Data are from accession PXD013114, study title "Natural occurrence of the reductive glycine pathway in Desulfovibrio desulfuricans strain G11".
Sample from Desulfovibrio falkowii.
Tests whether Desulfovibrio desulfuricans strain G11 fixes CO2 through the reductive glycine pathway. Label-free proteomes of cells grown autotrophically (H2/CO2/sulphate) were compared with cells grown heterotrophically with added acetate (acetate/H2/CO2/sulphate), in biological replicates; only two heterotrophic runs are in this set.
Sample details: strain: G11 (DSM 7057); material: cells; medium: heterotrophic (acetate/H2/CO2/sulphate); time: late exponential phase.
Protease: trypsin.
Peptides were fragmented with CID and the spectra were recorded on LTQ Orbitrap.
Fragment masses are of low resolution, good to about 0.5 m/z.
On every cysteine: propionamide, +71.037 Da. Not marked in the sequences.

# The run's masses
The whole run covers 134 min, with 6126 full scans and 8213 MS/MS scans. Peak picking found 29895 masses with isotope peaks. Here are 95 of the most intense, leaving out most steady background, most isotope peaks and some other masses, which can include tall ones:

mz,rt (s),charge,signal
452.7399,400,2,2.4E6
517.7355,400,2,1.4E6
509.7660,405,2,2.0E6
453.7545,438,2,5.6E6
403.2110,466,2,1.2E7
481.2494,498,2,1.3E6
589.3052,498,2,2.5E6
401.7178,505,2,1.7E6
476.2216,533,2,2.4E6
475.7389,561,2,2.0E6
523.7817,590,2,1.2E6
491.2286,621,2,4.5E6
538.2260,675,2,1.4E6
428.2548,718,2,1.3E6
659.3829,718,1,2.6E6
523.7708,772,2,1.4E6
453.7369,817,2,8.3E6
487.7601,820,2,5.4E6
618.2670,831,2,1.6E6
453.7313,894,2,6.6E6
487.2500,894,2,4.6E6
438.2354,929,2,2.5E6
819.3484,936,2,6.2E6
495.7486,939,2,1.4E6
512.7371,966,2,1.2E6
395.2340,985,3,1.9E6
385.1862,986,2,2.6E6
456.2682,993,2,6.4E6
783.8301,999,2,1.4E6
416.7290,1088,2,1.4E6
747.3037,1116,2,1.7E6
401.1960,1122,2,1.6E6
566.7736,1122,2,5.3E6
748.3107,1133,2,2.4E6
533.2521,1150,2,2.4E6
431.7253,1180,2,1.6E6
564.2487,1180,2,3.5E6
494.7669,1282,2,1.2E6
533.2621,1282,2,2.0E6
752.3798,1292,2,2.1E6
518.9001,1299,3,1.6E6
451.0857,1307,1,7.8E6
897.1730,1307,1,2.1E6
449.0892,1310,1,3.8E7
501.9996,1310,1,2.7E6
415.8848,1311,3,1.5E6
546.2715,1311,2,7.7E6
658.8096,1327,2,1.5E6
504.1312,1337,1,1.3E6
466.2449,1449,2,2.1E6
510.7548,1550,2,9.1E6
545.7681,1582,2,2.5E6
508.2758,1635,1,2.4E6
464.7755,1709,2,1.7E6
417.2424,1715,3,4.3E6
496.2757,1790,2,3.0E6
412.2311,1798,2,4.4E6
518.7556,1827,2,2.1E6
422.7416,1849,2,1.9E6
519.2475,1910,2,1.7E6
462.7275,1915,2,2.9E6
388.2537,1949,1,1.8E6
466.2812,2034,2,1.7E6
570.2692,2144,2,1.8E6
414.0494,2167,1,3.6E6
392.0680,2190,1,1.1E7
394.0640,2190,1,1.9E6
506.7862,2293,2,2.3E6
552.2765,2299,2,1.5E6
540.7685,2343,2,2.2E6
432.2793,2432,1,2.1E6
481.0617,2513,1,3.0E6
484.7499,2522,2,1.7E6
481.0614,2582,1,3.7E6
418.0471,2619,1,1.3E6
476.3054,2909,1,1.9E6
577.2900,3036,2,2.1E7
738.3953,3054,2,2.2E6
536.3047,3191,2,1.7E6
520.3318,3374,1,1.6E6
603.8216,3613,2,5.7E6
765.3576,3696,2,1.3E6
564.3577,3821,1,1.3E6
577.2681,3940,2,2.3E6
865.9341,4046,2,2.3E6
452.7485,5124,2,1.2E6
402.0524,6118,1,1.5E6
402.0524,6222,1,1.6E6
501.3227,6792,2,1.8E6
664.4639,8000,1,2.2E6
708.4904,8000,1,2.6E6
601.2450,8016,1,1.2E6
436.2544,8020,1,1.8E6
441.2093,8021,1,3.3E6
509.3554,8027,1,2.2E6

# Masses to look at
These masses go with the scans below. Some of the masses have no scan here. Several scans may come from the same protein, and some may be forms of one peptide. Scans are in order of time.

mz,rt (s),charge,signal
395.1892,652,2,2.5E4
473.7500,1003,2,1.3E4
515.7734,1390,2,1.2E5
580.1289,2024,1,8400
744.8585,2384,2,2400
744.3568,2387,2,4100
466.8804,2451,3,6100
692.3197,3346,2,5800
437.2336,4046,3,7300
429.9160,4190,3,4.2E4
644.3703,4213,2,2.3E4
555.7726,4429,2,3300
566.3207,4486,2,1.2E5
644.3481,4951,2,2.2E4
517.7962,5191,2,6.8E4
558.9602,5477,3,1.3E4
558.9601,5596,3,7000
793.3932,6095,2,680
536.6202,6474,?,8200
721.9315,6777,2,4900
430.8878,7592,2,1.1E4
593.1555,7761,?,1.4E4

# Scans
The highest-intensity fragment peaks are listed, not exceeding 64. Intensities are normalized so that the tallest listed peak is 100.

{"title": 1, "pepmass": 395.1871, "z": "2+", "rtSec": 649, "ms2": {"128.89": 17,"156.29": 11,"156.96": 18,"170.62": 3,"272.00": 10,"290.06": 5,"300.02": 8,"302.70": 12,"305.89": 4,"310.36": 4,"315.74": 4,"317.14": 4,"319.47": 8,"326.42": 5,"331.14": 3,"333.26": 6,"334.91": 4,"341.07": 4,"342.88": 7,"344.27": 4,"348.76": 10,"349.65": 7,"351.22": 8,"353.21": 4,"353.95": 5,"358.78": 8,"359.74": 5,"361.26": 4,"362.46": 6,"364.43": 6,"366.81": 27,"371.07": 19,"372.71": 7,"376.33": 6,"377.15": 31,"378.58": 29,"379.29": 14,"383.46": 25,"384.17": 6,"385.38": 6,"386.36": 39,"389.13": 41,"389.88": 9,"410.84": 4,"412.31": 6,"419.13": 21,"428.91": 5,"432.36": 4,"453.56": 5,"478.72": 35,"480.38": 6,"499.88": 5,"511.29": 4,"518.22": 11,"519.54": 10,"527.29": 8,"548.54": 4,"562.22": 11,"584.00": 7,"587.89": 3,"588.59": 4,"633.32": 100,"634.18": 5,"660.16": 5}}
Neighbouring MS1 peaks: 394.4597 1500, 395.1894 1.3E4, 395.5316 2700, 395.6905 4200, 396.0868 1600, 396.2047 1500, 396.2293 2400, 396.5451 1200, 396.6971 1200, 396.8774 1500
Fragment assignments: 290.06: y2 | 419.13: y3 | 518.22: y4 | 633.32: y5 | 366.81: y6 2+ | 156.96: b2 | 272.00: b3 | 371.07: b4 | 128.89: a2 | 386.36: precursor-H2O 2+ | 634.18: y5 13C
Peptide call: GVDVEDR, probability 0.90
From: Outer-membrane lipoprotein carrier protein (lolA, A0ABQ0E7J7)

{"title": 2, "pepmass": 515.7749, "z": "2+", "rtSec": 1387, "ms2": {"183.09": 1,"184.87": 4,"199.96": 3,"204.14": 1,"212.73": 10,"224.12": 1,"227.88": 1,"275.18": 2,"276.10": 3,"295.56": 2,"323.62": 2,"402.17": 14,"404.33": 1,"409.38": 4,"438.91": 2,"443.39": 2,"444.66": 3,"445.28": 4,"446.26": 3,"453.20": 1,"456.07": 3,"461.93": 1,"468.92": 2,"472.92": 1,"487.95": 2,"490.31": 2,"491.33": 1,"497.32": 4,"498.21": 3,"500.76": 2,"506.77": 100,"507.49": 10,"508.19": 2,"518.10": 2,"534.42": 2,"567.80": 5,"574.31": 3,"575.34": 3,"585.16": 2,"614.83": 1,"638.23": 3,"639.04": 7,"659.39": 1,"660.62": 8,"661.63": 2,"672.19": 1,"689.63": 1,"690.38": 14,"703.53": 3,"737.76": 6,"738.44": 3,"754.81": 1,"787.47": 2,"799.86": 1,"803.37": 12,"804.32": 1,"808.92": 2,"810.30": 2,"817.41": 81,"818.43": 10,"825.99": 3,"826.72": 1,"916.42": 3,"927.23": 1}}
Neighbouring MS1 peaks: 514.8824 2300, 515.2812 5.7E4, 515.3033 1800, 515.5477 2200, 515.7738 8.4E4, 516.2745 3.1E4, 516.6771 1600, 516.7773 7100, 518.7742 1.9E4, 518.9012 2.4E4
Fragment assignments: 276.10: y2 | 690.38: y6 | 803.37: y7 | 402.17: y7 2+ | 638.23: b6-H2O | 738.44: b7-NH3 | 506.77: precursor-H2O 2+ | 507.49: precursor-NH3 2+ | 804.32: y7 13C
Peptide call: QVIDEAVEK, probability 0.98
From: ATP synthase subunit alpha (atpA, A0ABQ0ECV4)

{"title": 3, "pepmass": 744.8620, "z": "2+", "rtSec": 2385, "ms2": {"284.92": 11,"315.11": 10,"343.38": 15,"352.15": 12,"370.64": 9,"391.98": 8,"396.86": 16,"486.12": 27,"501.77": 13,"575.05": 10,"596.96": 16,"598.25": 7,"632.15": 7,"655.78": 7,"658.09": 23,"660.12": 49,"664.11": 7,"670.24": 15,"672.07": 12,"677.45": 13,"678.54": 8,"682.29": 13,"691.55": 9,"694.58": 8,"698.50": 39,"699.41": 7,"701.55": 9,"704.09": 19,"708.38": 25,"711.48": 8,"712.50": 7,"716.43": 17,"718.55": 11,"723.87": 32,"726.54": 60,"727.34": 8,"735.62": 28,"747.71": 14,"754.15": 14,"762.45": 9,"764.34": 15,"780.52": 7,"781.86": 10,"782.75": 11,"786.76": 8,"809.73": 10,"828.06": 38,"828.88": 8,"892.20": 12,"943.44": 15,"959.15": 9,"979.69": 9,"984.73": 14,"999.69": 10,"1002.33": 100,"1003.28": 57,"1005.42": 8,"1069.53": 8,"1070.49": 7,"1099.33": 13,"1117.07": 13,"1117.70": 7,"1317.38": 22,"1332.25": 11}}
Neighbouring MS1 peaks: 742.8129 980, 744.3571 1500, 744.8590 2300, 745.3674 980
Fragment assignments: 660.12: y7 | 1002.33: y11 | 501.77: y11 2+ | 1117.07: y12 | 1317.38: y14 | 694.58: y15 2+ | 486.12: b5 | 828.06: b9 | 1099.33: y12-H2O | 828.88: b9 13C | 1003.28: y11 13C
Peptide call: VASIDPGGMPGSQSGK as its M+1 isotope, probability 0.70
From: VWFA domain-containing protein (Defa_10220, A0ABQ0E6Z0), if the peptide is right

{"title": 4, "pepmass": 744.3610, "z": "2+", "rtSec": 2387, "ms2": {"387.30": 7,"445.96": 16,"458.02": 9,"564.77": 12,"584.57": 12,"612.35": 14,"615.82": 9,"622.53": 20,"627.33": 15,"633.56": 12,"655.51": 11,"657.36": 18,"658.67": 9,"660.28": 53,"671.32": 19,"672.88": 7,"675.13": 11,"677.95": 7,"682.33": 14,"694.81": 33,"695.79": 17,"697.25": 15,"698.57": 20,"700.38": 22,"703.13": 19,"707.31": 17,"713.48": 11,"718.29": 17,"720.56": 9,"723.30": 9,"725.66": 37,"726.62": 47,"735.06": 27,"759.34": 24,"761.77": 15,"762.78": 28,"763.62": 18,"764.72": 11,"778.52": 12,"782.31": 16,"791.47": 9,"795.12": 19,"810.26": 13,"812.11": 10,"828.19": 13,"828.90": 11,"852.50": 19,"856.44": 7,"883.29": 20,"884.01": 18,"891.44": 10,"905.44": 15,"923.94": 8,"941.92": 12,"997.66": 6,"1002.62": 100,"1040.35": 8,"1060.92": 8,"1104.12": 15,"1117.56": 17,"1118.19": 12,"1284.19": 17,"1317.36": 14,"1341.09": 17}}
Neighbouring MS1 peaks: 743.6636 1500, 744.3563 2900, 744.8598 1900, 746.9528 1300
Fragment assignments: 660.28: y7 | 791.47: y8 | 905.44: y10 | 1002.62: y11 | 1117.56: y12 | 615.82: y13 2+ | 694.81: y15 2+ | 697.25: b8 | 387.30: y8-H2O 2+ | 612.35: a7
Peptide call: VASIDPGGMPGSQSGK, probability 0.99
From: VWFA domain-containing protein (Defa_10220, A0ABQ0E6Z0)

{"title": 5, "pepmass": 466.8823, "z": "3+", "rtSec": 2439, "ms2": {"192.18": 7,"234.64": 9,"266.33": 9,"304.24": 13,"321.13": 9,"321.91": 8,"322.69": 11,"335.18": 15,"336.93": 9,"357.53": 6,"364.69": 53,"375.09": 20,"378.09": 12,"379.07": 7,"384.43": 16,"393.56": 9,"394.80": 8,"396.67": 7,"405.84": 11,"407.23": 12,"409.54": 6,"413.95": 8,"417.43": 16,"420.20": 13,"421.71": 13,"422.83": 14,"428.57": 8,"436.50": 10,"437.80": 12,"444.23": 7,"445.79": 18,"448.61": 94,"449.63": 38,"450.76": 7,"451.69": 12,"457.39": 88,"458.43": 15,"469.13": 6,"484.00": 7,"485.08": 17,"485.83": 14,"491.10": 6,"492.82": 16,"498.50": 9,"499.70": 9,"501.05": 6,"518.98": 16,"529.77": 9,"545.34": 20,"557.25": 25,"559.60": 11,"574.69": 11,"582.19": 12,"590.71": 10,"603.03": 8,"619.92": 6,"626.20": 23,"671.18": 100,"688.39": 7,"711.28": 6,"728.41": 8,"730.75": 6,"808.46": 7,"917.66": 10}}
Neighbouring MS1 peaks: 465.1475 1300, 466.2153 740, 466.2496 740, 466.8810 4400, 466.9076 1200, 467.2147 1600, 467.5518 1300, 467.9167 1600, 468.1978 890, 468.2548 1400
Fragment assignments: 728.41: y6 | 364.69: y6 2+ | 603.03: y10 2+ | 457.39: b4 | 711.28: y6-NH3 | 671.18: b6 or y11 2+ | 458.43: b4 13C
Peptide call: GHM[+15.9949]DDVPVEDIR, probability 0.30
From: ATP synthase subunit alpha (atpA, A0ABQ0ECV4), if the peptide is right

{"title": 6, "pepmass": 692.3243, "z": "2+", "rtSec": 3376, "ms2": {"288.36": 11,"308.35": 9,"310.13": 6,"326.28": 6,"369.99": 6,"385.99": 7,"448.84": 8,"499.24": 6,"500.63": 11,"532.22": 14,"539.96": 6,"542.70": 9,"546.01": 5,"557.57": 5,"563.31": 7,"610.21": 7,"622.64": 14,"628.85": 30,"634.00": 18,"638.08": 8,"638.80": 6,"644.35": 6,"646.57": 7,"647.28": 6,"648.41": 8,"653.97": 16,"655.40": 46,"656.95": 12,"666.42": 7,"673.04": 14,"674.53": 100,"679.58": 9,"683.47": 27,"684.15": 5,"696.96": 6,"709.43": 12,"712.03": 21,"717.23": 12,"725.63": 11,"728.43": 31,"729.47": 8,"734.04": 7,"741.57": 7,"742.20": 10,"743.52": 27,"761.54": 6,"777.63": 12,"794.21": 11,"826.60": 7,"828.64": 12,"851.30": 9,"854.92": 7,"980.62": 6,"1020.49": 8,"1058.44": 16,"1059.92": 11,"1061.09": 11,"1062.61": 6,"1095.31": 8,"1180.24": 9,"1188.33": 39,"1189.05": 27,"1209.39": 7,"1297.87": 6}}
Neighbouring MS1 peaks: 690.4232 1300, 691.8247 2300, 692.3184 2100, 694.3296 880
Fragment assignments: 288.36: y2 | 532.22: y4 | 728.43: y6 | 1188.33: y10 | 326.28: b3 | 655.40: b6 | 851.30: b8 | 980.62: b9 | 308.35: b3-H2O | 729.47: y6 13C
Peptide call: GHMDDVPVEDIR as its M+1 isotope, probability 0.98
From: ATP synthase subunit alpha (atpA, A0ABQ0ECV4)

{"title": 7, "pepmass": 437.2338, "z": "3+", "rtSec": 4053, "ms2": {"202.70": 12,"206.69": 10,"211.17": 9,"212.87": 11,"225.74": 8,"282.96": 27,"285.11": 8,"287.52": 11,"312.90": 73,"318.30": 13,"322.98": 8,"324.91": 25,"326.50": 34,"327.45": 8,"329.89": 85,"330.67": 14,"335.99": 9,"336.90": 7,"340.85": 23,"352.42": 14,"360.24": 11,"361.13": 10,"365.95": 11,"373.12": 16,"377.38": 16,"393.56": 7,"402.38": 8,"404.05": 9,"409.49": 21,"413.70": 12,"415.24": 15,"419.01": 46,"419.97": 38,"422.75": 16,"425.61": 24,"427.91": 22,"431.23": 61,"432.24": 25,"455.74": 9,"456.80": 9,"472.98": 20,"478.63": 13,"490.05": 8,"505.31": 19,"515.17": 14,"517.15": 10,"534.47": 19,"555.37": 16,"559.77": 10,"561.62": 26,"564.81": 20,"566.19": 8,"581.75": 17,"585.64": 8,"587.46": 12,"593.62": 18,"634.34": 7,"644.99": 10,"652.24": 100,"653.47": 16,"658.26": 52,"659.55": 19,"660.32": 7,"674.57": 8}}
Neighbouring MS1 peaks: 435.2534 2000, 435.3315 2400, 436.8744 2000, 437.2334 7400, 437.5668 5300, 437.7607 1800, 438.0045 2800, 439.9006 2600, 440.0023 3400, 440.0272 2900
Fragment assignments: 658.26: y6 | 329.89: y6 2+ | 373.12: y7 2+ | 581.75: y10 2+ | 652.24: b5 | 326.50: b5 2+ | 634.34: b5-H2O | 431.23: precursor-H2O 3+
Peptide call: FNRFSPDVSIK, probability 0.90
From: Outer-membrane lipoprotein carrier protein (lolA, A0ABQ0E7J7)

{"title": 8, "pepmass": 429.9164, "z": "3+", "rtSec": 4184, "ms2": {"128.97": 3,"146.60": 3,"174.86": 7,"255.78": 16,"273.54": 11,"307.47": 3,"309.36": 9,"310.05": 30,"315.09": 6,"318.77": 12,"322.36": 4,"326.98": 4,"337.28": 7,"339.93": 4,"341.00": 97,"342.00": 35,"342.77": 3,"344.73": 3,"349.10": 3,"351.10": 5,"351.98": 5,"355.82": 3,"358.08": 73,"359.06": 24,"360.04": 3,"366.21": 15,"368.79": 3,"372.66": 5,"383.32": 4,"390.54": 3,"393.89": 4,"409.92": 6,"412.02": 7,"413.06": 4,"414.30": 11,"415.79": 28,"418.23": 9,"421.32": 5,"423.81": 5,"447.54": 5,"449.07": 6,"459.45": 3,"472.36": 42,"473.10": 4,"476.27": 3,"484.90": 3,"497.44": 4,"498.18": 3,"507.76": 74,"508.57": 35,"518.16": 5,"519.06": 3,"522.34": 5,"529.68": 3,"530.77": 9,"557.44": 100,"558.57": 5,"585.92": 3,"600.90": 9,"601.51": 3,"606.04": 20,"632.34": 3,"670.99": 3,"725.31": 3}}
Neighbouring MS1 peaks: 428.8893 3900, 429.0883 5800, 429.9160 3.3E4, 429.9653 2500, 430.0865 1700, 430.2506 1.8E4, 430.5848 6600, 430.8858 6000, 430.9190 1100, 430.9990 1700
Fragment assignments: 366.21: y6 2+ | 415.79: y7 2+ | 472.36: y8 2+ | 507.76: y9 2+ | 600.90: y11 2+ | 309.36: y8-H2O 3+ or y8-NH3 3+ | 557.44: y10 2+ or b11 2+
Peptide call: SSVALVADTLRR, probability 0.99
From: ATP synthase subunit alpha (atpA, A0ABQ0ECV4)

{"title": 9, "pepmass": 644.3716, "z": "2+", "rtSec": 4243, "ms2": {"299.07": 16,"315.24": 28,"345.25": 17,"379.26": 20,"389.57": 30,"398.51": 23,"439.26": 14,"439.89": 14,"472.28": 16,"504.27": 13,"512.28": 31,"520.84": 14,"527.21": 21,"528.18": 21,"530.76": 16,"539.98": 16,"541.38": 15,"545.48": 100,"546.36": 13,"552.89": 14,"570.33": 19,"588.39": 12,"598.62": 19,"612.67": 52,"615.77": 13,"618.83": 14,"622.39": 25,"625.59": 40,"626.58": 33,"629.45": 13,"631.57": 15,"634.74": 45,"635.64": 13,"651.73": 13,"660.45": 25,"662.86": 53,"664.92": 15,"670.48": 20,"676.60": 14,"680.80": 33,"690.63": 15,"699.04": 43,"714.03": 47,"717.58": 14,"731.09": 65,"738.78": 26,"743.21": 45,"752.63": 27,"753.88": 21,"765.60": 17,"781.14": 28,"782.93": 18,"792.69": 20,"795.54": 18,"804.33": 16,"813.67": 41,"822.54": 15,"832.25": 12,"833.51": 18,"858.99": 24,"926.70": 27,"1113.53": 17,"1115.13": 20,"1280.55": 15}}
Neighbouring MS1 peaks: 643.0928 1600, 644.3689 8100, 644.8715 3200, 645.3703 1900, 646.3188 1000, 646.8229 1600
Fragment assignments: 545.48: y4 | 660.45: y5 | 731.09: y6 | 472.28: y8 2+ | 345.25: b4 | 743.21: b8 | 527.21: y4-H2O | 528.18: y4-NH3 | 1113.53: b11 or y10 | 546.36: y4 13C
Peptide call: SSVALVADTLRR, probability 0.90
From: ATP synthase subunit alpha (atpA, A0ABQ0ECV4)

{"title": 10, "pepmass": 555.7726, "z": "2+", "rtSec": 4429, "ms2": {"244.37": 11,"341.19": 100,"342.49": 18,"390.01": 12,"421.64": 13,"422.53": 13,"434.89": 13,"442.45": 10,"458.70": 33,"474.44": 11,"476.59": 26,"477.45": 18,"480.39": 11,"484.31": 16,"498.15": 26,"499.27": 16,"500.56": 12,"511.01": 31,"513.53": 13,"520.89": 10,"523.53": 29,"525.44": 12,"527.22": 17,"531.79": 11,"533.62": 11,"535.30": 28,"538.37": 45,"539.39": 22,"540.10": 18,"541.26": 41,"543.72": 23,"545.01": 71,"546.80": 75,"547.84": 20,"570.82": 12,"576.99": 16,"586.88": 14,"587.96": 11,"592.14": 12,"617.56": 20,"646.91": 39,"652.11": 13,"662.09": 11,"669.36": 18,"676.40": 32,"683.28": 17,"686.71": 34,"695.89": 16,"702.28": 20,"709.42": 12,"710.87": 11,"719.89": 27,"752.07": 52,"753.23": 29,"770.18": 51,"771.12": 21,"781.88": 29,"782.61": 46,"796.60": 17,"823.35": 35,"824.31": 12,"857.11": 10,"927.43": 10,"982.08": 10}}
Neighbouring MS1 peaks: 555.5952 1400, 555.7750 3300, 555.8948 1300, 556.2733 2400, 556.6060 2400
Fragment assignments: 341.19: y3 | 676.40: y6 | 823.35: y7 | 669.36: b6 | 770.18: b7 | 546.80: precursor-H2O 2+ | 771.12: b7 13C | 824.31: y7 13C
Peptide call: ASEFSFTPPK, probability 0.65
From: Outer-membrane lipoprotein carrier protein (lolA, A0ABQ0E7J7), if the peptide is right

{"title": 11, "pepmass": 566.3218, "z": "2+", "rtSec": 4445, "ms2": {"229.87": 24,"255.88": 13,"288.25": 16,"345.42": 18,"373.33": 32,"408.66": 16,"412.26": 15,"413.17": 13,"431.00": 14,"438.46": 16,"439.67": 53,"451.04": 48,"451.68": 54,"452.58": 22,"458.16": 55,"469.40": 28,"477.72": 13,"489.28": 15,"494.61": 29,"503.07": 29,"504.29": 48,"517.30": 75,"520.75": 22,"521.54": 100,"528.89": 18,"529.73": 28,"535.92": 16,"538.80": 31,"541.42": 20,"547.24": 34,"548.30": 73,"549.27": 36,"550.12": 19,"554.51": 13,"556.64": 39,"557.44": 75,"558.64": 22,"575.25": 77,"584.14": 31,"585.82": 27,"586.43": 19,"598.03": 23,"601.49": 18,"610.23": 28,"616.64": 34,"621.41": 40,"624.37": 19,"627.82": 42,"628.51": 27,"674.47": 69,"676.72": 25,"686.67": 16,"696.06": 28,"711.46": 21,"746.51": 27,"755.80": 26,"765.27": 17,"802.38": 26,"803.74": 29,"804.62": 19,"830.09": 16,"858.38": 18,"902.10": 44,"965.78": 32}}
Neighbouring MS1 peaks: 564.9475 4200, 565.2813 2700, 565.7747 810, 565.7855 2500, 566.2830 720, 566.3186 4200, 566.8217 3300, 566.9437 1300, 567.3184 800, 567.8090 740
Fragment assignments: 288.25: y2 | 504.29: y4 | 575.25: y5 | 674.47: y6 | 858.38: y8 | 458.16: b5 | 628.51: b7
Peptide call: SSVALVADTLR, probability 0.99
From: ATP synthase subunit alpha (atpA, A0ABQ0ECV4)

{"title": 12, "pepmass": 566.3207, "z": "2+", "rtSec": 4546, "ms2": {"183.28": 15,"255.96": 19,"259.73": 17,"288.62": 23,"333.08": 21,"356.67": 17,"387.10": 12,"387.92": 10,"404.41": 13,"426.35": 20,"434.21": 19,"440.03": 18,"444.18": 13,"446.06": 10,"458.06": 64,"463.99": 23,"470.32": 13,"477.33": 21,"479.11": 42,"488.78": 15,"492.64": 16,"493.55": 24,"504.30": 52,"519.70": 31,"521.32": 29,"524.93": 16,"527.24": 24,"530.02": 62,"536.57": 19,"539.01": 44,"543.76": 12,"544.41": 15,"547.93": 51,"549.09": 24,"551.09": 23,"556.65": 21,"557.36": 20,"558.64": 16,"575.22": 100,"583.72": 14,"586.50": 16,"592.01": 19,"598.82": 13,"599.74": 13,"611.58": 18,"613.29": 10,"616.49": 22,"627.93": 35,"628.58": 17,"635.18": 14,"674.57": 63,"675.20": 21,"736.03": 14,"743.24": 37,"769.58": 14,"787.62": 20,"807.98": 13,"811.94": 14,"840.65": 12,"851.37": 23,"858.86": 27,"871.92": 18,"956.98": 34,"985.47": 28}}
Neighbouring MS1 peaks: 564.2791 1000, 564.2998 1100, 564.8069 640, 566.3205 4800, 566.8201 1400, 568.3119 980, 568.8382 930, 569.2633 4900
Same precursor as scan 11, but 2 min later. Recurring here: that scan's b5, y4, y5 and y6.
Fragment assignments: 504.30: y4 | 575.22: y5 | 674.57: y6 | 787.62: y7 | 479.11: y9 2+ | 458.06: b5 | 743.24: b8 | 255.96: b3-H2O
Peptide call: SSVALVADTLR, probability 0.99
From: ATP synthase subunit alpha (atpA, A0ABQ0ECV4)

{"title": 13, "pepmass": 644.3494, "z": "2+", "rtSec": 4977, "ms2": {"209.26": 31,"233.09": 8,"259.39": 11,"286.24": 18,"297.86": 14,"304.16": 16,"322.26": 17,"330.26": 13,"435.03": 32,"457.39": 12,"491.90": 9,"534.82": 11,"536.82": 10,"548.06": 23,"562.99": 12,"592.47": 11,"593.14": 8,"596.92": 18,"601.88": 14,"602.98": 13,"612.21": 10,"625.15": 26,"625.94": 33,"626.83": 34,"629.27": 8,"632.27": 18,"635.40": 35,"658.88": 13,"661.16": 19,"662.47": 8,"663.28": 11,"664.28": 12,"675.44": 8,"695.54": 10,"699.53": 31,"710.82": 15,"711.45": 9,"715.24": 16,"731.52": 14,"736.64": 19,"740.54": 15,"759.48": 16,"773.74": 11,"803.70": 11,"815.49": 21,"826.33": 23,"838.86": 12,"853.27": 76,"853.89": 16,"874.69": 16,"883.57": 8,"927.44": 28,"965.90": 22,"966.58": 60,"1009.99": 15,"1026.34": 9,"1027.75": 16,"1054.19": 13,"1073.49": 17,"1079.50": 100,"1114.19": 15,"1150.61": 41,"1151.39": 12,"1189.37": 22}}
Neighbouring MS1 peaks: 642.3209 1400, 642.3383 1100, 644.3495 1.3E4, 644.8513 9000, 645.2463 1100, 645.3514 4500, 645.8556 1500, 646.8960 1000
Fragment assignments: 853.27: y7 | 966.58: y8 | 1079.50: y9 | 1150.61: y10 | 209.26: b2 | 322.26: b3 | 435.03: b4 | 711.45: b6 | 826.33: b7 | 304.16: b3-H2O | 635.40: precursor-H2O 2+
Peptide call: HALIIYDDLSK, probability 0.99
From: ATP synthase subunit alpha (atpA, A0ABQ0ECV4)

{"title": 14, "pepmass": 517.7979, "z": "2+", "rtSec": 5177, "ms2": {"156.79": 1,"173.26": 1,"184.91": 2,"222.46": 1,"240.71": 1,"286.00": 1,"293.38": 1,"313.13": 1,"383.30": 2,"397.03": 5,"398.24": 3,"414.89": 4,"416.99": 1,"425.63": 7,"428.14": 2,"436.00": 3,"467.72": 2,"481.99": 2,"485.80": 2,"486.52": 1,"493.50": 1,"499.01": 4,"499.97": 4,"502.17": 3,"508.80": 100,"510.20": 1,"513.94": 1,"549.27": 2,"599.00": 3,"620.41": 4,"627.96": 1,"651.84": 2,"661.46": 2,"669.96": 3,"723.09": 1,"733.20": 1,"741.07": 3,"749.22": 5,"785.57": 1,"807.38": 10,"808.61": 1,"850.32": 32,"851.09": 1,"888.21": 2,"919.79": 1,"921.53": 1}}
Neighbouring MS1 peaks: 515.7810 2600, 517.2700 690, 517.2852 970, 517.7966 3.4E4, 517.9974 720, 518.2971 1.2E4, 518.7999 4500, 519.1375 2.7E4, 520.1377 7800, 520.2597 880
Fragment assignments: 436.00: y4 | 749.22: y7 | 850.32: y8 | 425.63: y8 2+ | 414.89: b4 | 599.00: b6 | 669.96: b7 | 741.07: b8 | 397.03: b4-H2O | 508.80: precursor-H2O 2+
Peptide call: ALTEAIAAFK, probability 0.99
From: ATP synthase subunit alpha (atpA, A0ABQ0ECV4)

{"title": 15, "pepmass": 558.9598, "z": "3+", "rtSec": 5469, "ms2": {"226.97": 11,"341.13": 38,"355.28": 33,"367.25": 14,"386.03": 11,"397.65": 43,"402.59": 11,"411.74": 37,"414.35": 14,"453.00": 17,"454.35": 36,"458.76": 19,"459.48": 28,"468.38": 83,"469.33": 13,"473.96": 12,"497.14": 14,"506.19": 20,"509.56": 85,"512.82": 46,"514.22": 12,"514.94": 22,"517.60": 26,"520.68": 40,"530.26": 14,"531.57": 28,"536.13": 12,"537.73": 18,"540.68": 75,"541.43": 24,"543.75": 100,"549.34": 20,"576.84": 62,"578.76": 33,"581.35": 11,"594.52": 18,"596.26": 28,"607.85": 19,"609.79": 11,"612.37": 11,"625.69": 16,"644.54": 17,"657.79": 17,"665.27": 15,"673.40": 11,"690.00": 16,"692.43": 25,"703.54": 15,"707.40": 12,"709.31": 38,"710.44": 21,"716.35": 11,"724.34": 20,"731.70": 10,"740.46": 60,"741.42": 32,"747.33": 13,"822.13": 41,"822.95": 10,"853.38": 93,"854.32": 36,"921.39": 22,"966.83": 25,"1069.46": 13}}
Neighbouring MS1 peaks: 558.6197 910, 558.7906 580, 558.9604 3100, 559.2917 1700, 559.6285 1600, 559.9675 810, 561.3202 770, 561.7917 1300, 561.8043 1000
Against scan 13, the neutral mass is about 387.17 Da heavier. Shared peaks include scan 13's y7. Moved by the same mass: scan 13's b2 to 596.26 (b6 here), b3 to 709.31 (b7 here).
Fragment assignments: 740.46: y6 | 853.38: y7 | 644.54: y11 2+ | 520.68: y14 3+ | 596.26: b6 | 709.31: b7 | 355.28: b7 2+ | 411.74: b8 2+ | 468.38: b9 2+ | 665.27: b12 2+ | 540.68: y9 2+ or b10-H2O 2+ | 710.44: b7 13C | 741.42: y6 13C | 854.32: y7 13C
Peptide call: DSGKHALIIYDDLSK, probability 0.99
From: ATP synthase subunit alpha (atpA, A0ABQ0ECV4)

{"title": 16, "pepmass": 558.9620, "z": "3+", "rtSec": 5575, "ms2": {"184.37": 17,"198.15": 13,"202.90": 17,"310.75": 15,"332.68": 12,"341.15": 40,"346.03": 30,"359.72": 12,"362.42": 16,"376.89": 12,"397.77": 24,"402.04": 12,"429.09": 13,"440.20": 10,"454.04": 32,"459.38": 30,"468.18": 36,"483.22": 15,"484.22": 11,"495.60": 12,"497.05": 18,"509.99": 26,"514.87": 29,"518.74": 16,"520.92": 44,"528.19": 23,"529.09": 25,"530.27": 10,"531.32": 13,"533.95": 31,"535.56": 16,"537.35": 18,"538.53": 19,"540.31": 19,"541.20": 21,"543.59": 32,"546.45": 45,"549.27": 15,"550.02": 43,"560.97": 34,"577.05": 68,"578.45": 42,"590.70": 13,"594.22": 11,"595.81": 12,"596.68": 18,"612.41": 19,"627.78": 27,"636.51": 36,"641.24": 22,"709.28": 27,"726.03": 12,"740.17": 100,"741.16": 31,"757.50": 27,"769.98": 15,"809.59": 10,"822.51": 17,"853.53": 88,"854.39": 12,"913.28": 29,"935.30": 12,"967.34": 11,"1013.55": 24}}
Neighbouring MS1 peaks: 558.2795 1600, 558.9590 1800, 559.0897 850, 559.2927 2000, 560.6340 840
Same precursor as scan 15, but 2 min later. Shared peaks include that scan's b7, b9 2+, y6, y7 and y14 3+.
Fragment assignments: 577.05: y5 | 740.17: y6 | 853.53: y7 | 540.31: y9 2+ | 520.92: y14 3+ | 202.90: b2 | 709.28: b7 | 822.51: b8 | 935.30: b9 | 468.18: b9 2+ | 550.02: b10 2+ | 346.03: b7-H2O 2+ | 459.38: b9-H2O 2+ | 741.16: y6 13C | 854.39: y7 13C
Peptide call: DSGKHALIIYDDLSK, probability 0.90
From: ATP synthase subunit alpha (atpA, A0ABQ0ECV4)

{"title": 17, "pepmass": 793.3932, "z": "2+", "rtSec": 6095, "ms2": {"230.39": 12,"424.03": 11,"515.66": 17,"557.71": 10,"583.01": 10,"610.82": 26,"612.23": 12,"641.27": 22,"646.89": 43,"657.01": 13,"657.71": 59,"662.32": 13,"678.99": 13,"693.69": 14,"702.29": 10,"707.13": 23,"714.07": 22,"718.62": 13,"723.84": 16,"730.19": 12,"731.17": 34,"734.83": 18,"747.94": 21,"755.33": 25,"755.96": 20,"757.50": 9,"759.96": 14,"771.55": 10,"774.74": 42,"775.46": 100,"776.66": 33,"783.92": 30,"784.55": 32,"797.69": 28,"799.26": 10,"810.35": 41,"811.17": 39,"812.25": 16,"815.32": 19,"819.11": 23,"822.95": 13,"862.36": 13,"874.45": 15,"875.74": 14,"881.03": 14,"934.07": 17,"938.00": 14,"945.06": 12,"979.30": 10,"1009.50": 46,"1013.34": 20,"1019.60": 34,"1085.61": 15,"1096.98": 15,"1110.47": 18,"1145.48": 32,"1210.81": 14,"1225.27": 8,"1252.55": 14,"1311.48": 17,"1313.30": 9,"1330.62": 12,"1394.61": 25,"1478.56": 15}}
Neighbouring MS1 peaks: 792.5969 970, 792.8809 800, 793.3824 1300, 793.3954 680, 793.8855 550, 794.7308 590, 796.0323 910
Fragment assignments: 775.46: y7 | 1085.61: y9 | 657.71: y11 2+ | 714.07: y12 2+ | 757.50: y13 2+ | 810.35: b7 | 1311.48: b12 | 783.92: precursor-H2O 2+
Peptide call: ASILDFYGNSNEVR as its M+1 isotope, probability 0.99
From: Outer-membrane lipoprotein carrier protein (lolA, A0ABQ0E7J7)

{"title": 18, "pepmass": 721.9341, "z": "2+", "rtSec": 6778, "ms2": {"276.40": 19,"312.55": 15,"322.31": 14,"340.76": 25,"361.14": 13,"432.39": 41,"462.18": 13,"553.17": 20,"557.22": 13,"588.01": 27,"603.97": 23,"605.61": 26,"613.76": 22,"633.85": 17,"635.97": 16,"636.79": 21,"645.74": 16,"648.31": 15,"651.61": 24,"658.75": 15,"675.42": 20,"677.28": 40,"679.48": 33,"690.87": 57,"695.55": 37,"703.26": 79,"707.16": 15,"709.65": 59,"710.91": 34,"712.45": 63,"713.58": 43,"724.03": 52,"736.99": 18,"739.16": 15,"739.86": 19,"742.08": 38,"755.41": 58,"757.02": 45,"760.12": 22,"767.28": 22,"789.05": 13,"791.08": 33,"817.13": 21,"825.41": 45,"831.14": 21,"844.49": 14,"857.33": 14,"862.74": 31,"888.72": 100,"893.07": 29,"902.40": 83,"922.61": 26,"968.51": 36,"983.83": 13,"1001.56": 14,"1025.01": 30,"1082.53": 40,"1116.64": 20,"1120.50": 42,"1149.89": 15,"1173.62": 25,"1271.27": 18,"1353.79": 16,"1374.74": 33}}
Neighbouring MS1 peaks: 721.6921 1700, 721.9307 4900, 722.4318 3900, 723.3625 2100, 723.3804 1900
Fragment assignments: 361.14: y3 | 432.39: y4 | 902.40: y9 | 1001.56: y10 | 755.41: b7 | 1082.53: b11 | 922.61: b9-H2O | 712.45: precursor-H2O 2+
Peptide call: SIIQVITGQAALTK, probability 0.90
From: Outer-membrane lipoprotein carrier protein (lolA, A0ABQ0E7J7)

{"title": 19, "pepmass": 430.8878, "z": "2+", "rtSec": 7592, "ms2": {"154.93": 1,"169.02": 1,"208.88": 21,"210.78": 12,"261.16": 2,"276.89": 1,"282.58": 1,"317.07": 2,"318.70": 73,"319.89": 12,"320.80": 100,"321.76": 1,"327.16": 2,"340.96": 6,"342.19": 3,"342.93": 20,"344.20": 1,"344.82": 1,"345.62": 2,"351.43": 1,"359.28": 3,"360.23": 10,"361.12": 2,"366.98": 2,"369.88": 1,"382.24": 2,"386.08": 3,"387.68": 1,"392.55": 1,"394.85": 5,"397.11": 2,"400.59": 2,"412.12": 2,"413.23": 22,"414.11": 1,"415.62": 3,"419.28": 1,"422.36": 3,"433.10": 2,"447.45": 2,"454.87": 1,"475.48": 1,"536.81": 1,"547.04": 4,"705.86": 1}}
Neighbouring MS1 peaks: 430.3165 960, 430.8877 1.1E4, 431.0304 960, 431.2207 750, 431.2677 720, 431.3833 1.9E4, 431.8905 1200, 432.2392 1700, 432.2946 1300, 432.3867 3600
Fragment assignments: none
Peptide call: no reliable match

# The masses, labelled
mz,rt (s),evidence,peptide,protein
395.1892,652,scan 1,GVDVEDR,lolA
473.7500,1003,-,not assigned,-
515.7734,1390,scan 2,QVIDEAVEK,atpA
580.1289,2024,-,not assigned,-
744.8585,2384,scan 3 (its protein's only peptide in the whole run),VASIDPGGMPGSQSGK as its M+1 isotope (uncertain),"VWFA domain-containing protein (A0ABQ0E6Z0), if the peptide is right (rests on one peptide)"
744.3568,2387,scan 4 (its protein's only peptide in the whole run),VASIDPGGMPGSQSGK,VWFA domain-containing protein (A0ABQ0E6Z0) (rests on one peptide)
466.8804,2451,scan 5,GHM[+15.9949]DDVPVEDIR (only a guess),"atpA, if the peptide is right"
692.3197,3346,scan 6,GHMDDVPVEDIR as its M+1 isotope,atpA
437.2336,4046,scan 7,FNRFSPDVSIK,lolA
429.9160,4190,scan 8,SSVALVADTLRR,atpA
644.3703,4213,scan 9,SSVALVADTLRR,atpA
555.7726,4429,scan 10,ASEFSFTPPK (uncertain),"lolA, if the peptide is right"
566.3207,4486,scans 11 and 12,SSVALVADTLR,atpA
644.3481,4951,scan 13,HALIIYDDLSK,atpA
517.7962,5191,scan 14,ALTEAIAAFK,atpA
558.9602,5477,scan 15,DSGKHALIIYDDLSK,atpA
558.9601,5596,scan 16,DSGKHALIIYDDLSK,atpA
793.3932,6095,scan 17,ASILDFYGNSNEVR as its M+1 isotope,lolA
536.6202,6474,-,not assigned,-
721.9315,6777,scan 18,SIIQVITGQAALTK,lolA
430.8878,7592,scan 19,not assigned,-
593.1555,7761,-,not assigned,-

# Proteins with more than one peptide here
- Scans 1, 7, 17 and 18: 4 peptides of Outer-membrane lipoprotein carrier protein (lolA, A0ABQ0E7J7). These scans cover residues 115-128, 172-196 and 207-213 of its 225 residues. Scan 10 may belong here too.
- Scans 2, 6, 8, 9, 11, 12, 13, 14, 15 and 16: 7 peptides of ATP synthase subunit alpha (atpA, A0ABQ0ECV4). These scans cover residues 203-214, 251-265, 443-454 and 479-497 of its 502 residues. Scan 5 may belong here too.